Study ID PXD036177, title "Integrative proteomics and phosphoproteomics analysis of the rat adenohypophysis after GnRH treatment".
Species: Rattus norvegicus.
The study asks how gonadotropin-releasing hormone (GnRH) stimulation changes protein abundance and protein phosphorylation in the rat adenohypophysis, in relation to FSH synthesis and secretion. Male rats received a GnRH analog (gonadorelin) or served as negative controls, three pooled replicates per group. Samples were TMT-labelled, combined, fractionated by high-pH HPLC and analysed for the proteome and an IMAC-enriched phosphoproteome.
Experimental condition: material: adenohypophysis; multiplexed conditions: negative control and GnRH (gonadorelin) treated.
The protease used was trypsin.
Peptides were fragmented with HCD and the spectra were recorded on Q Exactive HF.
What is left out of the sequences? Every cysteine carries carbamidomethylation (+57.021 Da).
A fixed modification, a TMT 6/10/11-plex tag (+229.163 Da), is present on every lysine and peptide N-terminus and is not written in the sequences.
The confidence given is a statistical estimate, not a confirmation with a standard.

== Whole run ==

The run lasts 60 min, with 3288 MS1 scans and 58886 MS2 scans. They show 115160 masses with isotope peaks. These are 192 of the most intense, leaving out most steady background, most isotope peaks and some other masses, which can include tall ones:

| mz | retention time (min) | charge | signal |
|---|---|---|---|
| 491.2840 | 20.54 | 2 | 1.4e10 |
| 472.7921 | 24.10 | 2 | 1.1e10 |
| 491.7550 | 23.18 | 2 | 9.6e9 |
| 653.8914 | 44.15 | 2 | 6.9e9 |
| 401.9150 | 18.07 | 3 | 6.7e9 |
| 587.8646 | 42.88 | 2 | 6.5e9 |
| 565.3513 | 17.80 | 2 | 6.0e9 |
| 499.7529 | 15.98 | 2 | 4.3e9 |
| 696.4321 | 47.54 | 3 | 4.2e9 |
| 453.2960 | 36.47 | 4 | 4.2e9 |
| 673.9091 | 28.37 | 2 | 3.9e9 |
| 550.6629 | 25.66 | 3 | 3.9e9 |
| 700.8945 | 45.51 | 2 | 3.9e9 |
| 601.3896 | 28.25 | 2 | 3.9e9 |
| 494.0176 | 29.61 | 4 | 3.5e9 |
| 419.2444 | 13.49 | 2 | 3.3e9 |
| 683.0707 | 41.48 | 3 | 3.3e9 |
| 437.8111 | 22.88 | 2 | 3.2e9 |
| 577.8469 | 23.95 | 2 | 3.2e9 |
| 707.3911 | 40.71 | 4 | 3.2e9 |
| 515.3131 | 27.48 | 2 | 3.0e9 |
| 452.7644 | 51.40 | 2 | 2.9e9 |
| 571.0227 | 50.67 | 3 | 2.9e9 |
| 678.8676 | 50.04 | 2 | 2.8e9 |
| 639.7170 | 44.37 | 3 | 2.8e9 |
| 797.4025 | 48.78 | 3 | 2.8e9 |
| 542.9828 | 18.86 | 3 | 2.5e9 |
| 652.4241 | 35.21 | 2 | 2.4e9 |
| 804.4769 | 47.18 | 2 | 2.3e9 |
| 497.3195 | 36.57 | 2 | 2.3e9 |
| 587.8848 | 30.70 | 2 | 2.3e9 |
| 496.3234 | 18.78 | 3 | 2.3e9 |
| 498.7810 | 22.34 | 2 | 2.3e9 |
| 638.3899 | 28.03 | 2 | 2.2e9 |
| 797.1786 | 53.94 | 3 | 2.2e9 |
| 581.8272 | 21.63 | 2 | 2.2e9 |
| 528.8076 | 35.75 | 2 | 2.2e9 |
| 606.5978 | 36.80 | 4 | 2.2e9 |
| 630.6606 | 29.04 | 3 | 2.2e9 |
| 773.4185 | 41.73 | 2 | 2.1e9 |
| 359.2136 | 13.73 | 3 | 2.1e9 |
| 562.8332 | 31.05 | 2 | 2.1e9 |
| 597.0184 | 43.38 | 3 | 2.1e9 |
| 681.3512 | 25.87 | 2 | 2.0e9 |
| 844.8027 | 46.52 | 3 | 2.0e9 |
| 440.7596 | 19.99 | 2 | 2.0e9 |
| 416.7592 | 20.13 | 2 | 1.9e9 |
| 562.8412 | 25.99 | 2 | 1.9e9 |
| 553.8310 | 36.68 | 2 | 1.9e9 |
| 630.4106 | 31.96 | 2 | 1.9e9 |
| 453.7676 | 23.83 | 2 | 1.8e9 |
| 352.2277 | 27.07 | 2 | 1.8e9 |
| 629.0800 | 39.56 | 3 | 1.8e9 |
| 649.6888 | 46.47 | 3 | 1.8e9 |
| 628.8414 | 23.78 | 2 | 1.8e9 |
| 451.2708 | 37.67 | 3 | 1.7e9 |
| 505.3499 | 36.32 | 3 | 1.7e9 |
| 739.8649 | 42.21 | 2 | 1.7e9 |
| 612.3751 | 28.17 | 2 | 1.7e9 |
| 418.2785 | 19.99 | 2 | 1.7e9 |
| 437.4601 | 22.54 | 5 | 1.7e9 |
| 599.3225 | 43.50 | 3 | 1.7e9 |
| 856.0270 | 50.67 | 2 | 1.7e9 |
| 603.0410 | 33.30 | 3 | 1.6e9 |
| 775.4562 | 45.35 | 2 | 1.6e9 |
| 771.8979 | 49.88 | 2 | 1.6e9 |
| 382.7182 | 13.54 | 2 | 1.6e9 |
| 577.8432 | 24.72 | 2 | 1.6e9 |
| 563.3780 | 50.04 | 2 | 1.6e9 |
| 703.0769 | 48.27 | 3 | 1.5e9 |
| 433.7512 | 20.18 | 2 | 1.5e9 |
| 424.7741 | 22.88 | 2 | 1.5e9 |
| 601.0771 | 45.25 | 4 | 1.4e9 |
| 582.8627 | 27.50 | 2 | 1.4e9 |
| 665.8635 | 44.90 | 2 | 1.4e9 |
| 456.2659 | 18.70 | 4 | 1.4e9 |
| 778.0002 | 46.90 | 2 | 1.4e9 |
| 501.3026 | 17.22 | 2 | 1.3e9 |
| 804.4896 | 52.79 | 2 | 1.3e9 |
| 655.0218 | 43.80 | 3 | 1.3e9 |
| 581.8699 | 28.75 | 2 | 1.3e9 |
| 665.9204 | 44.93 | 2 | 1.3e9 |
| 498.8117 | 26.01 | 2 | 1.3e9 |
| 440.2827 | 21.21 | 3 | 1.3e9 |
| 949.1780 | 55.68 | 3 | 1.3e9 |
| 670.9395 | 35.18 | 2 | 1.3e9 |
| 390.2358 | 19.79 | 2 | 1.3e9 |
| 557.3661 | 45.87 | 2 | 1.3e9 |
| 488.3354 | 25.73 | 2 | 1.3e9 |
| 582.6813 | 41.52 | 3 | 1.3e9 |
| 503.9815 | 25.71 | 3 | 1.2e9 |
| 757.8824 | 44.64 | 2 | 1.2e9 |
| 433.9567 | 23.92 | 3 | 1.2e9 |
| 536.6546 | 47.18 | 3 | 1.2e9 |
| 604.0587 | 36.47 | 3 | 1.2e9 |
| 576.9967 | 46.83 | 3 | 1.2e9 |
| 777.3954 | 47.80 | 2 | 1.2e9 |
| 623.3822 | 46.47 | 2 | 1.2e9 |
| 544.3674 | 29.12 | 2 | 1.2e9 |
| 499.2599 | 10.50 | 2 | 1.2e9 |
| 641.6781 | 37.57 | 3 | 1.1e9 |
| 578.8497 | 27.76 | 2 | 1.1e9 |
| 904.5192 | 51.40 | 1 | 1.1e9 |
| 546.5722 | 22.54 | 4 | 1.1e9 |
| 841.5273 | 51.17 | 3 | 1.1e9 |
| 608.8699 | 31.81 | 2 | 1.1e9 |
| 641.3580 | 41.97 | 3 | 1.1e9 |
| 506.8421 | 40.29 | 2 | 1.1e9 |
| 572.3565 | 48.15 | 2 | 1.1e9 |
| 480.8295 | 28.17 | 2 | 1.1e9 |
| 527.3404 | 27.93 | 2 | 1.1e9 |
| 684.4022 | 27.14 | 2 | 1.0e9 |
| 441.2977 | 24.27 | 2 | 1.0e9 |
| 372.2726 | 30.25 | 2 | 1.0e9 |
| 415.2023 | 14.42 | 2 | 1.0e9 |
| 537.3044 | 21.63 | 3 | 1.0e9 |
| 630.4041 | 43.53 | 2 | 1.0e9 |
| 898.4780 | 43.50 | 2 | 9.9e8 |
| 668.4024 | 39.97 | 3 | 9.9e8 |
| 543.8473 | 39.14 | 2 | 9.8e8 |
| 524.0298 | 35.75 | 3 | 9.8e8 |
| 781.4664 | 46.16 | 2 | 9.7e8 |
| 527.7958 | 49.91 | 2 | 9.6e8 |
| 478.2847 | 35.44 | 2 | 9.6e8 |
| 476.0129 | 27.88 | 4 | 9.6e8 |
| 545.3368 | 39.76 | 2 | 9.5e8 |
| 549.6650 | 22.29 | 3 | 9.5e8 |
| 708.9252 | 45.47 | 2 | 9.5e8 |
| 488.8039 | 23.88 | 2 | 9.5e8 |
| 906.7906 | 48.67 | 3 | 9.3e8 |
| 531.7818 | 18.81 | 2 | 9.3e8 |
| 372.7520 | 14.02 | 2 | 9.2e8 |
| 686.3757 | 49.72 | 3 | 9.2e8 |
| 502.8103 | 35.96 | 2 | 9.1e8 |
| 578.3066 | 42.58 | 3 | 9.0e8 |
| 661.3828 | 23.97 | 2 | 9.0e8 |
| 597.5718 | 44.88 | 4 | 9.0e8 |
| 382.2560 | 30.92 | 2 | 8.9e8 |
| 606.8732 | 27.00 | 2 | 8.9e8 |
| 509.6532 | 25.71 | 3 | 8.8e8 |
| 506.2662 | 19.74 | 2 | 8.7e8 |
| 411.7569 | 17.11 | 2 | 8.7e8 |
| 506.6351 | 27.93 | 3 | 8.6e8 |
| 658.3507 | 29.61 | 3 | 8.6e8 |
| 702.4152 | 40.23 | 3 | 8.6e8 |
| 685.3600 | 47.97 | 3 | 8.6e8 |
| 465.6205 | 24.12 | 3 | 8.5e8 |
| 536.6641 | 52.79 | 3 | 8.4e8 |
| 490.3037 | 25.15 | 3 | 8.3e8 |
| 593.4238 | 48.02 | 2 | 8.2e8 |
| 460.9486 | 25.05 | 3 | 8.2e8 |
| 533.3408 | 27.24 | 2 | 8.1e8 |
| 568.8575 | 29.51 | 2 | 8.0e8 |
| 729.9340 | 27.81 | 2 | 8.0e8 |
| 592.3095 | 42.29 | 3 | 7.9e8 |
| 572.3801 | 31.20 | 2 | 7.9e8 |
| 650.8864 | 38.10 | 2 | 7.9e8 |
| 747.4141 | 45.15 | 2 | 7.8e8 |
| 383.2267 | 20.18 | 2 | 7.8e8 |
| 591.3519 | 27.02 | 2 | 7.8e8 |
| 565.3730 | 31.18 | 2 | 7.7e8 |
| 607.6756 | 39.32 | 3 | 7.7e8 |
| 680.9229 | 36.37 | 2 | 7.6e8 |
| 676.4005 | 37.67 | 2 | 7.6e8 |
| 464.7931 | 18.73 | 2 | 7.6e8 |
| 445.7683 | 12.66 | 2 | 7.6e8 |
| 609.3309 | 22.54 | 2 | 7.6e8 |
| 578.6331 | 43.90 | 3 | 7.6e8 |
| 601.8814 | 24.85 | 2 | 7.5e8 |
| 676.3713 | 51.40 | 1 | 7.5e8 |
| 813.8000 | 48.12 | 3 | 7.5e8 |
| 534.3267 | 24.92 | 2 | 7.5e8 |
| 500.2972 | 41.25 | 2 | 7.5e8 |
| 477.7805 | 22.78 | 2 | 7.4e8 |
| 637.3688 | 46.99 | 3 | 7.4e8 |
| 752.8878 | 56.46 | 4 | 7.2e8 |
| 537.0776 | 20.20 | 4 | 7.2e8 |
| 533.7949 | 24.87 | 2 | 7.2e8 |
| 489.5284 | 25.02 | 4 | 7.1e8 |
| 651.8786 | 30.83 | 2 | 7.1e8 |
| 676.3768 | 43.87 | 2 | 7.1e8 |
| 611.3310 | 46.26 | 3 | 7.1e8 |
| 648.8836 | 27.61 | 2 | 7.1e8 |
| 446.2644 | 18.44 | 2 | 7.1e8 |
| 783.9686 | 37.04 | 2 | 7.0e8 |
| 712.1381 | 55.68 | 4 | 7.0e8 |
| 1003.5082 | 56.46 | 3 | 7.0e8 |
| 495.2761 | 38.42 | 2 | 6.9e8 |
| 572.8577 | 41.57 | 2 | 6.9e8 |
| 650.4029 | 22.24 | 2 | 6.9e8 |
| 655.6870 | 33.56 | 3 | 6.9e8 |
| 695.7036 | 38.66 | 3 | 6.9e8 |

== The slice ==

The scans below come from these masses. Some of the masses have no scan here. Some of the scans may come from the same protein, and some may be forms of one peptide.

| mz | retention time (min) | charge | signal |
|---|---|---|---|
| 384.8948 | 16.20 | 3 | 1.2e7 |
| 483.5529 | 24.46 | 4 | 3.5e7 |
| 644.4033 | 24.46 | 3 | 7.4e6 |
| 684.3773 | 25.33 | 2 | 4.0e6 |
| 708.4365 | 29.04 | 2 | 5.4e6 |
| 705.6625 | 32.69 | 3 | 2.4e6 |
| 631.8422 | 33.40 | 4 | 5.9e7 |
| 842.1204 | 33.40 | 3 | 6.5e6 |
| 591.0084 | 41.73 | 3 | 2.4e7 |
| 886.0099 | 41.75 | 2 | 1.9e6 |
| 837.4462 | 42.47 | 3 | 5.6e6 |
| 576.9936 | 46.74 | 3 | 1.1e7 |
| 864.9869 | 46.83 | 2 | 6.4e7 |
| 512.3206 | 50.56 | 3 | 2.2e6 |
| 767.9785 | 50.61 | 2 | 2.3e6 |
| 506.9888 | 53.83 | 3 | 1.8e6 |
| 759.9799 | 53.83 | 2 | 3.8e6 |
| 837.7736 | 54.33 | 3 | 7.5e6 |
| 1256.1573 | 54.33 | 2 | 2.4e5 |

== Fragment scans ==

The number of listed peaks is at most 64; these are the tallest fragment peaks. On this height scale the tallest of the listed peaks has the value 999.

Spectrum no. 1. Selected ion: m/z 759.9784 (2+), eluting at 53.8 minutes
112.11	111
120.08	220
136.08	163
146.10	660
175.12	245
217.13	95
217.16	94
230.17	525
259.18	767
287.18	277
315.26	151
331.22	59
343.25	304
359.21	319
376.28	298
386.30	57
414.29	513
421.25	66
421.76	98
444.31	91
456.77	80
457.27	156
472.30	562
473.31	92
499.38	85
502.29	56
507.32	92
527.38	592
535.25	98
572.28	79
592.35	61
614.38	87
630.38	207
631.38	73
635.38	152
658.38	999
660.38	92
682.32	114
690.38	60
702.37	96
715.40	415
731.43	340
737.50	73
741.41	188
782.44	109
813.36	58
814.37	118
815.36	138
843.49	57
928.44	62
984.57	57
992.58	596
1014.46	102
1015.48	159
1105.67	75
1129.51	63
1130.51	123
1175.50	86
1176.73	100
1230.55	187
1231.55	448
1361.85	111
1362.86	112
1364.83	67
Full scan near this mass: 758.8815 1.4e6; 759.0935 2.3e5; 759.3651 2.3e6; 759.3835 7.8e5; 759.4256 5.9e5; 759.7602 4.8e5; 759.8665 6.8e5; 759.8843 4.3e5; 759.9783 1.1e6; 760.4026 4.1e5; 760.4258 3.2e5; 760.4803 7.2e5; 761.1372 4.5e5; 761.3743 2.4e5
ID: LALPLFGAMK
ID confidence: 0.99
Fragment matches: [(120.08, "Imm-F"), (230.17, "whole tag"), (315.26, "a(1)"), (343.25, "b(1)"), (376.28, "y(1)"), (386.30, "a(2)"), (414.29, "b(2)"), (499.38, "a(3)"), (507.32, "y(2)"), (527.38, "b(3)"), (635.38, "y(4)"), (782.44, "y(5)"), (992.58, "y(7)"), (1105.67, "y(8)")]

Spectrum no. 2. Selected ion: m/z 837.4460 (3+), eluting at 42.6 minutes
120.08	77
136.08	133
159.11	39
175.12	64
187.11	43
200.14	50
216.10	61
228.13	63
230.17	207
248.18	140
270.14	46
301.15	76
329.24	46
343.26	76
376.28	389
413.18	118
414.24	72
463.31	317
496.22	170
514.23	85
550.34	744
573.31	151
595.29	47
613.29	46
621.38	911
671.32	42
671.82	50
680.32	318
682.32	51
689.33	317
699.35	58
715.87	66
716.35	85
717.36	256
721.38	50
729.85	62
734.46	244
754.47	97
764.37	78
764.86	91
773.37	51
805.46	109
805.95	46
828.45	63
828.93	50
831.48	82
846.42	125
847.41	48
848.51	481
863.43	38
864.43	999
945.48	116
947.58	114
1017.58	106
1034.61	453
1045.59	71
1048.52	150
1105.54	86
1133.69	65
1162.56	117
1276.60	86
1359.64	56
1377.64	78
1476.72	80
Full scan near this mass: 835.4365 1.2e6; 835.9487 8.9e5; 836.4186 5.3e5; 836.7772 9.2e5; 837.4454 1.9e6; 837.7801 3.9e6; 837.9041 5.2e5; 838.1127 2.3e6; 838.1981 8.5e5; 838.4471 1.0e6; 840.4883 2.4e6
ID: VEDGSFPSGGNTVSVNLASSK
ID confidence: 0.99
Fragment matches: [(120.08, "Imm-F"), (159.11, "internal VS-CO"), (187.11, "internal VS"), (200.14, "internal NL-CO"), (216.10, "internal NT"), (228.13, "internal NL"), (230.17, "whole tag"), (301.15, "internal SVN"), (329.24, "b(1)"), (376.28, "y(1)"), (413.18, "internal PSGGN"), (414.24, "internal SVNL"), (463.31, "y(2)"), (514.23, "internal PSGGNT"), (550.34, "y(3)"), (573.31, "b(3)"), (621.38, "y(4)"), (699.35, "b(5)-H2O"), (717.36, "b(5)"), (734.46, "y(5)"), (831.48, "y(6)-NH3"), (846.42, "b(6)-H2O"), (848.51, "y(6)"), (864.43, "b(6)"), (947.58, "y(7)"), (1017.58, "y(8)-NH3"), (1034.61, "y(8)"), (1048.52, "b(8)"), (1105.54, "b(9)"), (1162.56, "b(10)"), (1276.60, "b(11)"), (1359.64, "b(12)-H2O"), (1377.64, "b(12)"), (1476.72, "b(13)")]

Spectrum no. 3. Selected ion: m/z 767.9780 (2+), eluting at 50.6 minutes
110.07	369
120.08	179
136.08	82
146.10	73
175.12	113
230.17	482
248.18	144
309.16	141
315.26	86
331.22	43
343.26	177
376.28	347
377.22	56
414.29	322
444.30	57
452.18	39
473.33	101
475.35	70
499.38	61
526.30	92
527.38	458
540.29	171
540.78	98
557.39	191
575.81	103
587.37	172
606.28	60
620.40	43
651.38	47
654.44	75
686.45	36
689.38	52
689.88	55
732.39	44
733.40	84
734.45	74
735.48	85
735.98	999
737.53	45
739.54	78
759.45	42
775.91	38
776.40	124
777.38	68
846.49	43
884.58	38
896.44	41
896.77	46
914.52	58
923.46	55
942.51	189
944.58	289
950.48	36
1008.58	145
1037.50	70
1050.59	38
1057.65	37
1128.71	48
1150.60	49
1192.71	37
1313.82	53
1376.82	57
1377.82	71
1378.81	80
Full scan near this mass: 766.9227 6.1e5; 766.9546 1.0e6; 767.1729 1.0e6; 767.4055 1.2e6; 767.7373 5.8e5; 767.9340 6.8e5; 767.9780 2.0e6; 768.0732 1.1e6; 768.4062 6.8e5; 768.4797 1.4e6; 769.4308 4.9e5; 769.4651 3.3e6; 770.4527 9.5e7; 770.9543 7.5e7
Against scan 1, the neutral mass is about 16.00 Da heavier. The peaks in common include that scan's b(1), b(2), b(3) and y(1). Shifted by that mass: that scan's y(4) to 651.38, y(7) to 1008.58.
ID: LALPLFGAM[Oxidation]K
ID confidence: 0.95
Fragment matches: [(120.08, "Imm-F"), (230.17, "whole tag"), (315.26, "a(1)"), (343.26, "b(1)"), (376.28, "y(1)"), (414.29, "b(2)"), (499.38, "a(3)"), (527.38, "b(3)"), (587.37, "y(4)-CH4SO"), (651.38, "y(4)"), (735.98, "precursor-CH4SO^2+"), (884.58, "b(6)"), (944.58, "y(7)-CH4SO"), (1008.58, "y(7)"), (1192.71, "y(9)")]

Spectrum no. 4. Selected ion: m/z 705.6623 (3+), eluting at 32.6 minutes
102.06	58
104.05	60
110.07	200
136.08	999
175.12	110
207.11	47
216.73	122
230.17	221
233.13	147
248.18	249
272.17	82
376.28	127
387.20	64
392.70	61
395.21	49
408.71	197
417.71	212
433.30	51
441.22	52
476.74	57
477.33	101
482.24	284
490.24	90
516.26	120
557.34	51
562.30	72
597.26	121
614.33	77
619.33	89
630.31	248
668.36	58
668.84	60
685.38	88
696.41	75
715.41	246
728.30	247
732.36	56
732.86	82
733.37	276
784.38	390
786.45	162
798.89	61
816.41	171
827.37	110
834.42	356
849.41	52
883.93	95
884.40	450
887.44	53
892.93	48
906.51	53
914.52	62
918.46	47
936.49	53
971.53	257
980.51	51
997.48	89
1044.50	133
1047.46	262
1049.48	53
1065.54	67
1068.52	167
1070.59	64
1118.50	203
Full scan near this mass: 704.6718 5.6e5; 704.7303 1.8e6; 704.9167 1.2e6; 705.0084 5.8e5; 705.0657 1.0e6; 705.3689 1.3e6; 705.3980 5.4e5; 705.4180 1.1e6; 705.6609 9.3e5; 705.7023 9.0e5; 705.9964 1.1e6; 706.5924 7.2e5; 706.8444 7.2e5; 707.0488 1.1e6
ID: STGSGNTYAYGVMDSGYR
ID confidence: 0.99
Fragment matches: [(104.05, "Imm-M"), (136.08, "Imm-Y"), (175.12, "y(1)"), (230.17, "whole tag"), (395.21, "y(3)"), (482.24, "y(4)"), (562.30, "b(4)"), (597.26, "y(5)"), (619.33, "b(5)"), (728.30, "y(6)"), (733.37, "b(6)"), (816.41, "b(7)-H2O"), (827.37, "y(7)"), (834.42, "b(7)"), (884.40, "y(8)"), (997.48, "b(8)"), (1047.46, "y(9)"), (1068.52, "b(9)"), (1118.50, "y(10)")]

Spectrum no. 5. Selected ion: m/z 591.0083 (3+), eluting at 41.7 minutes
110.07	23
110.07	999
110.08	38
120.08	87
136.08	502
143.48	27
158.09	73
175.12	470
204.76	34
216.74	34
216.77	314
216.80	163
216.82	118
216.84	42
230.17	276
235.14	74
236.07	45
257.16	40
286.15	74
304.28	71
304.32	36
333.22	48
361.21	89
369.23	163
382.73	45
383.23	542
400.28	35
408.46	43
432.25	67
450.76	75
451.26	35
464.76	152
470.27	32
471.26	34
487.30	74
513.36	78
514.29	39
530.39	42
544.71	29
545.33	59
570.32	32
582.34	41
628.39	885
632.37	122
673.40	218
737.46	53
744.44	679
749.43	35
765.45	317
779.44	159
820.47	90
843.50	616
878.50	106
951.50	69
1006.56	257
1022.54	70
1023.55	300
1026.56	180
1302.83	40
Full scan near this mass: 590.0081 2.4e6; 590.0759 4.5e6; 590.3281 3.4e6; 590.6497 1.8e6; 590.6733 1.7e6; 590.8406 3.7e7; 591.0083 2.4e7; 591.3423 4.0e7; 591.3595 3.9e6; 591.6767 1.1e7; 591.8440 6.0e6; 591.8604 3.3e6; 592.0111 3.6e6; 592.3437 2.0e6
ID: LGIDHYVASVNVVR
ID confidence: 0.99
Fragment matches: [(110.07, "Imm-H"), (136.08, "Imm-Y"), (158.09, "y(1)-NH3"), (175.12, "y(1)"), (230.17, "whole tag"), (257.16, "y(2)-NH3"), (383.23, "b(5)^2+"), (400.28, "b(2)"), (464.76, "b(6)^2+"), (470.27, "y(4)-NH3"), (487.30, "y(4)"), (513.36, "b(3)"), (514.29, "b(7)^2+"), (628.39, "b(4)"), (673.40, "y(6)"), (744.44, "y(7)"), (765.45, "b(5)"), (843.50, "y(8)"), (1006.56, "y(9)")]

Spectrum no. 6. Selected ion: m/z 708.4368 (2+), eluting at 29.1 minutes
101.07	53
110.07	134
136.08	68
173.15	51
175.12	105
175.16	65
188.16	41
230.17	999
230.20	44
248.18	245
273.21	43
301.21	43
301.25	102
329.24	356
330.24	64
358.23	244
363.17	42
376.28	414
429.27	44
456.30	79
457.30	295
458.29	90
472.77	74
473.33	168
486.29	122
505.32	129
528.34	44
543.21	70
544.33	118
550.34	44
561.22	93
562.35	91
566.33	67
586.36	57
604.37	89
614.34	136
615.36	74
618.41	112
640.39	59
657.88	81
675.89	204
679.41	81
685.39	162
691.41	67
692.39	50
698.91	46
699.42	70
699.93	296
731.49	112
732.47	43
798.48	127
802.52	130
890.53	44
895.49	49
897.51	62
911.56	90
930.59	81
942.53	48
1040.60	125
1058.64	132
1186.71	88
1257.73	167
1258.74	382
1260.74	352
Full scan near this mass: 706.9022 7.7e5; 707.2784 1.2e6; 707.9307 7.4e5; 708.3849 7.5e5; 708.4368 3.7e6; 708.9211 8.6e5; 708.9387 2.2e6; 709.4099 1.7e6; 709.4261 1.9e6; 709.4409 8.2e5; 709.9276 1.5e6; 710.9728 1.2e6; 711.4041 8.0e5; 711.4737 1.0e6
ID: QQQALLEK
ID confidence: 0.99
Fragment matches: [(101.07, "Imm-Q"), (230.17, "whole tag"), (330.24, "a(1)"), (358.23, "b(1)"), (376.28, "y(1)"), (458.29, "a(2)"), (486.29, "b(2)"), (505.32, "y(2)"), (586.36, "a(3)"), (614.34, "b(3)"), (618.41, "y(3)"), (685.39, "b(4)"), (699.42, "precursor-H2O^2+"), (699.93, "precursor-NH3^2+"), (731.49, "y(4)"), (798.48, "b(5)"), (802.52, "y(5)"), (911.56, "b(6)"), (930.59, "y(6)"), (1040.60, "b(7)"), (1058.64, "y(7)")]

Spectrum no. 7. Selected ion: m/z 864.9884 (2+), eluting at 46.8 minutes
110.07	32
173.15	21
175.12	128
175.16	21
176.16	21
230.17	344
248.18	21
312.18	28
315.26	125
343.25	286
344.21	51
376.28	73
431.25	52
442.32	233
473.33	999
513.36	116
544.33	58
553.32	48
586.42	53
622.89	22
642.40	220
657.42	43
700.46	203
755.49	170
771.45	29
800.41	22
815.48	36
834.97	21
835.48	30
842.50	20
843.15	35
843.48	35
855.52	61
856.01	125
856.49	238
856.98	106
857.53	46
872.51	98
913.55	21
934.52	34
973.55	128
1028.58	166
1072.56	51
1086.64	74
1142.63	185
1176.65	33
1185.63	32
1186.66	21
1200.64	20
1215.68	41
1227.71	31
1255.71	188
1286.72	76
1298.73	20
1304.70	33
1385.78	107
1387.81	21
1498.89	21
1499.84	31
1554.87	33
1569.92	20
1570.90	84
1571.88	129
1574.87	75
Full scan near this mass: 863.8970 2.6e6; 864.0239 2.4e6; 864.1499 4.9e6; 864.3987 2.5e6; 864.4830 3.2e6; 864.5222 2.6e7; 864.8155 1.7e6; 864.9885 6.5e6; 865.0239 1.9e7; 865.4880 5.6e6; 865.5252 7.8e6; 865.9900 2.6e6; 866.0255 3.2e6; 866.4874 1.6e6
ID: NSLINYLEQIHR
ID confidence: 0.90
Fragment matches: [(110.07, "Imm-H"), (175.12, "y(1)"), (230.17, "whole tag"), (312.18, "y(2)"), (344.21, "b(1)"), (431.25, "b(2)"), (544.33, "b(3)"), (553.32, "y(4)"), (657.42, "b(4)"), (771.45, "b(5)"), (934.52, "b(6)"), (1072.56, "y(8)"), (1176.65, "b(8)"), (1185.63, "y(9)"), (1286.72, "b(9)-H2O"), (1298.73, "y(10)"), (1304.70, "b(9)"), (1385.78, "y(11)"), (1554.87, "b(11)")]

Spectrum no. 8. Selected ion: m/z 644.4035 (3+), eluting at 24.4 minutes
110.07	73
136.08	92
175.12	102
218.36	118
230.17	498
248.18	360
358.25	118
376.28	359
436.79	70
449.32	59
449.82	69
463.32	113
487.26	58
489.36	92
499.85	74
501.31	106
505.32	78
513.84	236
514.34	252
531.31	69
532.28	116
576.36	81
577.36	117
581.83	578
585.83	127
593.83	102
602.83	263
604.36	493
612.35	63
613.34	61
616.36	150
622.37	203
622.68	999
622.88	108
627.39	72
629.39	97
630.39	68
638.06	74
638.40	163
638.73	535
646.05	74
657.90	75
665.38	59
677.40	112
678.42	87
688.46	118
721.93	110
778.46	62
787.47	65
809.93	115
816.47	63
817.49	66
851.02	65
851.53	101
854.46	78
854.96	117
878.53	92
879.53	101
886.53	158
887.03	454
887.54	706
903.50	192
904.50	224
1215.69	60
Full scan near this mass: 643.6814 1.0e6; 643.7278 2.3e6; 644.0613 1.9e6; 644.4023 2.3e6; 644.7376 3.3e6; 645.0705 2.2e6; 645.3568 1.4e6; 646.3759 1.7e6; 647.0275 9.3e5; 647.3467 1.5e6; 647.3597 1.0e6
ID: RKEEIEAQIK
ID confidence: 0.98
Fragment matches: [(230.17, "whole tag"), (376.28, "y(1)"), (436.79, "b(3)^2+"), (489.36, "y(2)"), (501.31, "b(4)^2+"), (585.83, "y(8)-H2O^2+"), (622.37, "b(6)^2+"), (638.40, "precursor-H2O^3+"), (638.73, "precursor-NH3^3+"), (657.90, "b(7)^2+"), (688.46, "y(4)"), (721.93, "b(8)^2+"), (778.46, "b(9)^2+"), (817.49, "y(5)")]

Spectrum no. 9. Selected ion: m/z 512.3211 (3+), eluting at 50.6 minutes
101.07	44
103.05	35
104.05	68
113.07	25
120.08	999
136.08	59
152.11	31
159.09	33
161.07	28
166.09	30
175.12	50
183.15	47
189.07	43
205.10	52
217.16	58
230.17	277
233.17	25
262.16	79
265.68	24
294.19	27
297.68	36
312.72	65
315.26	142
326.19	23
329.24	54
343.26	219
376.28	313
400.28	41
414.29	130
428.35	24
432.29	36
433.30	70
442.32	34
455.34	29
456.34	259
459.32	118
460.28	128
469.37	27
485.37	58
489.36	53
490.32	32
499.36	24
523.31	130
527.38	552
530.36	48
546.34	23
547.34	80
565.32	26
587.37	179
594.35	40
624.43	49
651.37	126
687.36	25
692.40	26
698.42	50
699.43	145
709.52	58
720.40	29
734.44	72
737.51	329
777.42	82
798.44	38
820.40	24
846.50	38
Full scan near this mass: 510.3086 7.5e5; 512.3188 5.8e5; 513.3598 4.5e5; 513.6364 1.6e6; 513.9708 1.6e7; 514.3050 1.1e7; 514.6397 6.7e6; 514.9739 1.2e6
Same neutral mass as scan 3, in a different charge state and at about the same time. Shared peaks include scan 3's b(1), b(2), b(3), y(1) and y(4).
ID: LALPLFGAM[Oxidation]K
ID confidence: 0.99
Fragment matches: [(104.05, "Imm-M"), (120.08, "Imm-F"), (205.10, "internal FG"), (230.17, "whole tag"), (262.16, "y(2)^2+"), (265.68, "y(3)-CH4SO^2+"), (294.19, "y(4)-CH4SO^2+"), (297.68, "y(3)^2+"), (315.26, "a(1)"), (326.19, "y(4)^2+"), (343.26, "b(1)"), (376.28, "y(1)"), (414.29, "b(2)"), (459.32, "y(2)-CH4SO"), (523.31, "y(2)"), (527.38, "b(3)"), (587.37, "y(4)-CH4SO"), (594.35, "y(3)"), (624.43, "b(4)"), (651.37, "y(4)"), (709.52, "a(5)"), (734.44, "y(5)-CH4SO"), (737.51, "b(5)"), (798.44, "y(5)")]

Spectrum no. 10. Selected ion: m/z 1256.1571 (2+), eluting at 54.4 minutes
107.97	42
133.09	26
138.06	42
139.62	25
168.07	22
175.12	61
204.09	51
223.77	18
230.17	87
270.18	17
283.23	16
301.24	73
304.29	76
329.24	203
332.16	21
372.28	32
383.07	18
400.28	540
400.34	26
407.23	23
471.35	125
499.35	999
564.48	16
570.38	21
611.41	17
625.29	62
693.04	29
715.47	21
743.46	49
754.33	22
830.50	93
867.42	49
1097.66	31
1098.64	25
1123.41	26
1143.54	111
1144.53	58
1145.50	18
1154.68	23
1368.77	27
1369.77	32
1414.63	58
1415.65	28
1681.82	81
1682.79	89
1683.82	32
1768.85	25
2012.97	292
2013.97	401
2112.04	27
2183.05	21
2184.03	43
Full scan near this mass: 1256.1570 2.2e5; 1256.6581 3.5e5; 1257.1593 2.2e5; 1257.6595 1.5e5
ID: VAVPFSPAVGVDFELESFSER
ID confidence: 0.99
Fragment matches: [(175.12, "y(1)"), (230.17, "whole tag"), (301.24, "a(1)"), (329.24, "b(1)"), (332.16, "internal PFS"), (372.28, "a(2)"), (400.28, "b(2)"), (471.35, "a(3)"), (499.35, "b(3)"), (625.29, "y(5)"), (715.47, "a(5)"), (743.46, "b(5)"), (754.33, "y(6)"), (830.50, "b(6)"), (867.42, "y(7)"), (1097.66, "b(9)"), (1143.54, "y(9)"), (1154.68, "b(10)"), (1368.77, "b(12)"), (1369.77, "b(12) iso1"), (1414.63, "y(12)"), (1681.82, "y(15)"), (1768.85, "y(16)"), (2012.97, "y(18)"), (2013.97, "y(18) iso1"), (2112.04, "y(19)"), (2183.05, "y(20)")]

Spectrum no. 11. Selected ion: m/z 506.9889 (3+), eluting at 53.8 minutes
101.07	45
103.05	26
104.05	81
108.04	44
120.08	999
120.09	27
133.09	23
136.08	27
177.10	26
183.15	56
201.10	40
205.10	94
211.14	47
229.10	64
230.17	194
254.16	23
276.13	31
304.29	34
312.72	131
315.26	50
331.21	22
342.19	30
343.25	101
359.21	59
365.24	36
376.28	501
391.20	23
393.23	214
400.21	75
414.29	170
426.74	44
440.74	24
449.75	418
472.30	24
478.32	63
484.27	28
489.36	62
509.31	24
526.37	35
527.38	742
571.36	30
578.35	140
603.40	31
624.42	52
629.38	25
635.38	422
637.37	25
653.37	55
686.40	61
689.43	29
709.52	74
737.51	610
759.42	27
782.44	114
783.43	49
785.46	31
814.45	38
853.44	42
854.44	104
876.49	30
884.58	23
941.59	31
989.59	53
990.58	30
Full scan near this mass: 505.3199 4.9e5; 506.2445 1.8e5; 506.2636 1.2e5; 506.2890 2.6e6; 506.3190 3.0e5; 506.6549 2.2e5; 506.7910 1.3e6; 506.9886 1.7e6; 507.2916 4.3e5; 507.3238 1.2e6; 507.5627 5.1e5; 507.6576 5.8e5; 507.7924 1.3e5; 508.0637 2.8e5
The same neutral mass as scan 1, at another charge and at about the same time. Shared peaks include scan 1's b(1), b(2), b(3), y(1), y(4) and y(5).
ID: LALPLFGAMK
ID confidence: 0.99
Fragment matches: [(104.05, "Imm-M"), (120.08, "Imm-F"), (177.10, "internal FG-CO"), (183.15, "internal LP-CO"), (205.10, "internal FG"), (211.14, "internal LP"), (230.17, "whole tag"), (254.16, "y(2)^2+"), (276.13, "internal FGA"), (315.26, "a(1)"), (343.25, "b(1)"), (376.28, "y(1)"), (414.29, "b(2)"), (527.38, "b(3)"), (578.35, "y(3)"), (624.42, "b(4)"), (635.38, "y(4)"), (709.52, "a(5)"), (737.51, "b(5)"), (782.44, "y(5)"), (884.58, "b(6)"), (941.59, "b(7)")]

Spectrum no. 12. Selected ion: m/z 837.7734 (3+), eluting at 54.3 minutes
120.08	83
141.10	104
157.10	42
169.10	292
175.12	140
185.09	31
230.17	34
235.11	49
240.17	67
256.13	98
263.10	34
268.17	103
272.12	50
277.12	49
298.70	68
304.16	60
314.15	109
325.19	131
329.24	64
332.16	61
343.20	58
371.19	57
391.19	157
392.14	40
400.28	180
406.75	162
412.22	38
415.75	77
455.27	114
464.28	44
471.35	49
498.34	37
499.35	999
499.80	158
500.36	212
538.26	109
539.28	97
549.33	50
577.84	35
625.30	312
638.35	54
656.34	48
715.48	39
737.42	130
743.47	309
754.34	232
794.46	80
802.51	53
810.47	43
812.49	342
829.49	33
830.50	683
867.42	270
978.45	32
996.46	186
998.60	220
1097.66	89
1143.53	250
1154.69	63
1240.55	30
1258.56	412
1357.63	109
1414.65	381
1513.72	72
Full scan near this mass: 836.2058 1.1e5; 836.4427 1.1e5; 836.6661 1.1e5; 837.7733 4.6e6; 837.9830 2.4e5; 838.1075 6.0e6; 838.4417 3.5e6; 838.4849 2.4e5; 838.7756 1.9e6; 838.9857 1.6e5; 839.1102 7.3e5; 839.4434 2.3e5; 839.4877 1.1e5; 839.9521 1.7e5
Same neutral mass as scan 10, in a different charge state and at about the same time. Shared peaks include scan 10's b(9), b(10), y(1), y(5), y(6), y(7), y(9) and y(12).
ID: VAVPFSPAVGVDFELESFSER
ID confidence: 0.99
Fragment matches: [(120.08, "Imm-F"), (141.10, "internal PA-CO"), (157.10, "internal VG"), (169.10, "internal PA"), (175.12, "y(1)"), (185.09, "internal SP"), (230.17, "whole tag"), (235.11, "internal FS"), (256.13, "internal SPA"), (263.10, "internal DF"), (268.17, "internal AVP"), (272.12, "internal GVD"), (277.12, "internal FE"), (304.16, "y(2)"), (314.15, "internal PFS-H2O"), (325.19, "internal PAVG"), (329.24, "b(1)"), (332.16, "internal PFS"), (371.19, "internal VGVD"), (391.19, "y(3)"), (392.14, "internal DFE"), (400.28, "b(2)"), (471.35, "a(3)"), (499.35, "b(3)"), (538.26, "y(4)"), (625.30, "y(5)"), (715.48, "a(5)"), (743.47, "b(5)"), (754.34, "y(6)"), (802.51, "a(6)"), (812.49, "b(6)-H2O"), (830.50, "b(6)"), (867.42, "y(7)"), (978.45, "y(8)-H2O"), (996.46, "y(8)"), (998.60, "b(8)"), (1097.66, "b(9)"), (1143.53, "y(9)"), (1154.69, "b(10)"), (1240.55, "y(10)-H2O"), (1258.56, "y(10)"), (1357.63, "y(11)"), (1414.65, "y(12)"), (1513.72, "y(13)")]

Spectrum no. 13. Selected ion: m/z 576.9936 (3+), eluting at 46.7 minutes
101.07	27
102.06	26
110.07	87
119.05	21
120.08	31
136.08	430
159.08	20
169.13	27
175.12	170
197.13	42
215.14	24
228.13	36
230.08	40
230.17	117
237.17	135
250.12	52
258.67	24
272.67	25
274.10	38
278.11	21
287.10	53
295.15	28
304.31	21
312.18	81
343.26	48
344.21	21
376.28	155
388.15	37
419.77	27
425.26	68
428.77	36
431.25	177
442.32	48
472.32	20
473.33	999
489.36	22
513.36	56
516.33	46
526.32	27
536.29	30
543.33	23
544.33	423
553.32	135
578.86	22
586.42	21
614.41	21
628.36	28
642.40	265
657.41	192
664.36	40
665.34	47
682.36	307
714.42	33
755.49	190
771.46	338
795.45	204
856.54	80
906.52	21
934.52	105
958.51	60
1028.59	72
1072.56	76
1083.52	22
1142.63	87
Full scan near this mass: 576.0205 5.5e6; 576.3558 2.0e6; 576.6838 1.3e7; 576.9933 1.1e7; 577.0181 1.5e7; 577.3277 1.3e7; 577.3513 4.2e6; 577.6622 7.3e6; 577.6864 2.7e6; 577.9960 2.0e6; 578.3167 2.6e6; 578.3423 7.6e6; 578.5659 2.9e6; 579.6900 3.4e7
Same neutral mass as scan 7, at another charge and at about the same time. Shared peaks include scan 7's b(3), b(4), b(5), b(6), y(1), y(2), y(4) and y(8).
ID: NSLINYLEQIHR
ID confidence: 0.99
Fragment matches: [(101.07, "Imm-Q"), (102.06, "Imm-E"), (110.07, "Imm-H"), (136.08, "Imm-Y"), (175.12, "y(1)"), (228.13, "internal IN"), (230.17, "whole tag"), (250.12, "internal NY-CO"), (278.11, "internal NY"), (295.15, "y(2)-NH3"), (312.18, "y(2)"), (344.21, "b(1)"), (425.26, "y(3)"), (431.25, "b(2)"), (516.33, "a(3)"), (526.32, "b(3)-H2O"), (536.29, "y(4)-NH3"), (544.33, "b(3)"), (553.32, "y(4)"), (657.41, "b(4)"), (664.36, "y(5)-H2O"), (665.34, "y(5)-NH3"), (682.36, "y(5)"), (771.46, "b(5)"), (795.45, "y(6)"), (934.52, "b(6)"), (958.51, "y(7)"), (1072.56, "y(8)")]

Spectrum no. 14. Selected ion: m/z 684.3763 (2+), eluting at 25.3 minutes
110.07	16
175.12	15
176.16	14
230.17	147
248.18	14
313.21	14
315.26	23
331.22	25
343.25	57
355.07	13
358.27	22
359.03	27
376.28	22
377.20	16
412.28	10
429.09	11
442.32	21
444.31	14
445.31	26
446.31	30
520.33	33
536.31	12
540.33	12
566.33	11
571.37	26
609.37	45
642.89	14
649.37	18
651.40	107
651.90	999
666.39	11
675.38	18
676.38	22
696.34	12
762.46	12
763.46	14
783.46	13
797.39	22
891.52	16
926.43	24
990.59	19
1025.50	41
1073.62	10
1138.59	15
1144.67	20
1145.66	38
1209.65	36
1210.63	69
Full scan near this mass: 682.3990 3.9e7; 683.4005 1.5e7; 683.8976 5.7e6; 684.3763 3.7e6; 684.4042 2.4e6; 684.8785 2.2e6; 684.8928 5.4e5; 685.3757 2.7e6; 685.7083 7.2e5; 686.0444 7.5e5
ID: IVETCCK
ID confidence: 0.90
Fragment matches: [(230.17, "whole tag"), (315.26, "a(1)"), (343.25, "b(1)"), (358.27, "y(1)-H2O"), (376.28, "y(1)"), (442.32, "b(2)"), (536.31, "y(2)"), (571.37, "b(3)"), (696.34, "y(3)"), (797.39, "y(4)"), (926.43, "y(5)"), (1025.50, "y(6)")]

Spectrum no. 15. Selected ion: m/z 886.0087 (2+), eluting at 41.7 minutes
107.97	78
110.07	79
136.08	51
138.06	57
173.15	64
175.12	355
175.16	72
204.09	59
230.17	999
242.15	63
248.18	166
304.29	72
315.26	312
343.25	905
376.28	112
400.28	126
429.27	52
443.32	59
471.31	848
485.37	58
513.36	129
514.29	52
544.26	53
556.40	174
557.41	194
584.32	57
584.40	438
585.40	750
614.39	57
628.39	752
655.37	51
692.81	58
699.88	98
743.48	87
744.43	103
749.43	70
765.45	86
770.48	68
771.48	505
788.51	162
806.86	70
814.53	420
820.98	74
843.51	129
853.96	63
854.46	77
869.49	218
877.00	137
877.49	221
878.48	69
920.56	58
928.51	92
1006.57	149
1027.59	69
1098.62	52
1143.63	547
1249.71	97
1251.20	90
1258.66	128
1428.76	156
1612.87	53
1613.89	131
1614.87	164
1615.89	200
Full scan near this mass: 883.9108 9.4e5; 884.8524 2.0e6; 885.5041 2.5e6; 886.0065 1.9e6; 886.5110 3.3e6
Same neutral mass as scan 5, in a different charge state and at about the same time. Shared peaks include scan 5's b(3), b(4), b(5), b(7)^2+, y(1), y(7), y(8) and y(9).
ID: LGIDHYVASVNVVR
ID confidence: 0.99
Fragment matches: [(110.07, "Imm-H"), (136.08, "Imm-Y"), (175.12, "y(1)"), (230.17, "whole tag"), (315.26, "a(1)"), (343.25, "b(1)"), (400.28, "b(2)"), (485.37, "a(3)"), (513.36, "b(3)"), (514.29, "b(7)^2+"), (584.32, "b(9)-H2O^2+"), (628.39, "b(4)"), (699.88, "b(11)^2+"), (744.43, "y(7)"), (765.45, "b(5)"), (843.51, "y(8)"), (877.00, "precursor-H2O^2+"), (877.49, "precursor-NH3^2+"), (928.51, "b(6)"), (1006.57, "y(9)"), (1027.59, "b(7)"), (1098.62, "b(8)"), (1143.63, "y(10)"), (1258.66, "y(11)"), (1428.76, "y(13)")]

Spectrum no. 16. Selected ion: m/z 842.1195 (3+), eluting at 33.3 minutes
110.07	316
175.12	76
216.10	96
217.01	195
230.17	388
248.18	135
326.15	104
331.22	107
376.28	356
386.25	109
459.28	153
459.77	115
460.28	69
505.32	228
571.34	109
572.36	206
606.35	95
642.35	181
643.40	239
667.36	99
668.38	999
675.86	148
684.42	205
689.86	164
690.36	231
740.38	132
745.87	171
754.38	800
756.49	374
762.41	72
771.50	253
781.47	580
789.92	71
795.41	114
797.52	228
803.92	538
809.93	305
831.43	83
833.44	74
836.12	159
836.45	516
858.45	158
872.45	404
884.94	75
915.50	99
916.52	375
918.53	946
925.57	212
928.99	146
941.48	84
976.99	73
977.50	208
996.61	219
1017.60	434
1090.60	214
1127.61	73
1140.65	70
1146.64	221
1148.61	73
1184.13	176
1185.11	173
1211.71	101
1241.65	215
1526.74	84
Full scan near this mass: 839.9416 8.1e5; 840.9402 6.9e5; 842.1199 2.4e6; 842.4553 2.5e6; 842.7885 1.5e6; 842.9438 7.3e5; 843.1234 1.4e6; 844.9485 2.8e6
ID: TQIAICPNNHEVHIYEK
ID confidence: 0.99
Fragment matches: [(110.07, "Imm-H"), (230.17, "whole tag"), (326.15, "internal PNN"), (331.22, "b(1)"), (376.28, "y(1)"), (459.28, "b(2)"), (459.77, "y(5)^2+"), (505.32, "y(2)"), (572.36, "b(3)"), (642.35, "y(8)^2+"), (643.40, "b(4)"), (668.38, "y(3)"), (689.86, "b(10)^2+"), (690.36, "y(9)-H2O^2+"), (745.87, "b(11)-NH3^2+"), (754.38, "b(11)^2+"), (756.49, "b(5)"), (781.47, "y(4)"), (803.92, "b(12)^2+"), (836.12, "precursor-H2O^3+"), (836.45, "precursor-NH3^3+"), (872.45, "b(13)^2+"), (884.94, "y(12)^2+"), (916.52, "b(6)"), (918.53, "y(5)"), (928.99, "b(14)^2+"), (941.48, "y(13)^2+"), (976.99, "y(14)^2+"), (1017.60, "y(6)"), (1127.61, "b(8)"), (1146.64, "y(7)"), (1241.65, "b(9)")]

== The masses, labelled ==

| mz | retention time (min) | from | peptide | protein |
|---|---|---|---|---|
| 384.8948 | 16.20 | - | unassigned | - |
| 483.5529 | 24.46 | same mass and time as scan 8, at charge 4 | RKEEIEAQIK | Psmd9 |
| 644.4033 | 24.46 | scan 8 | RKEEIEAQIK | Psmd9 |
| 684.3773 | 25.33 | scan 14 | IVETCCK | Arhgap36 |
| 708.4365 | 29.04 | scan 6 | QQQALLEK | Slc4a1ap |
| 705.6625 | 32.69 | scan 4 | STGSGNTYAYGVMDSGYR | Psmb8 |
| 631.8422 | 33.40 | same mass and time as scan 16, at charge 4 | TQIAICPNNHEVHIYEK | Arpc1b |
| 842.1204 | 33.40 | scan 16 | TQIAICPNNHEVHIYEK | Arpc1b |
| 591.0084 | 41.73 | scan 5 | LGIDHYVASVNVVR | Arhgap36 |
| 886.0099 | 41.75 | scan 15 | LGIDHYVASVNVVR | Arhgap36 |
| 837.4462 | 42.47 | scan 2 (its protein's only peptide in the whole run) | VEDGSFPSGGNTVSVNLASSK | Enah (rests on one peptide) |
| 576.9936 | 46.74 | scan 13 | NSLINYLEQIHR | Cpe |
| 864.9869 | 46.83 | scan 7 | NSLINYLEQIHR | Cpe |
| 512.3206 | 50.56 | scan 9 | LALPLFGAM[Oxidation]K | Slc4a1ap |
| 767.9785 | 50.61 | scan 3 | LALPLFGAM[Oxidation]K | Slc4a1ap |
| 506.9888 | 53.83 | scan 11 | LALPLFGAMK | Slc4a1ap |
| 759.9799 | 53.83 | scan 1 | LALPLFGAMK | Slc4a1ap |
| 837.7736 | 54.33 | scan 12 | VAVPFSPAVGVDFELESFSER | Cpe |
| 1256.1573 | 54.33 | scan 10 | VAVPFSPAVGVDFELESFSER | Cpe |

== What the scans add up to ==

- Scans 1, 3, 6, 9 and 11: 2 peptides of Solute carrier family 4 member 1 adaptor protein (Slc4a1ap, A0A8I6A1K0). These scans cover residues 244-251 and 549-558 of its 738 residues.
- Scans 5, 14 and 15: 2 peptides of Rho GTPase activating protein 36 (Arhgap36, A0A1W2Q6M1). These scans cover residues 285-291 and 450-463 of its 646 residues.
- Scans 7, 10, 12 and 13: 2 peptides of Carboxypeptidase E (Cpe, P15087). These scans cover residues 363-374 and 435-455 of its 476 residues.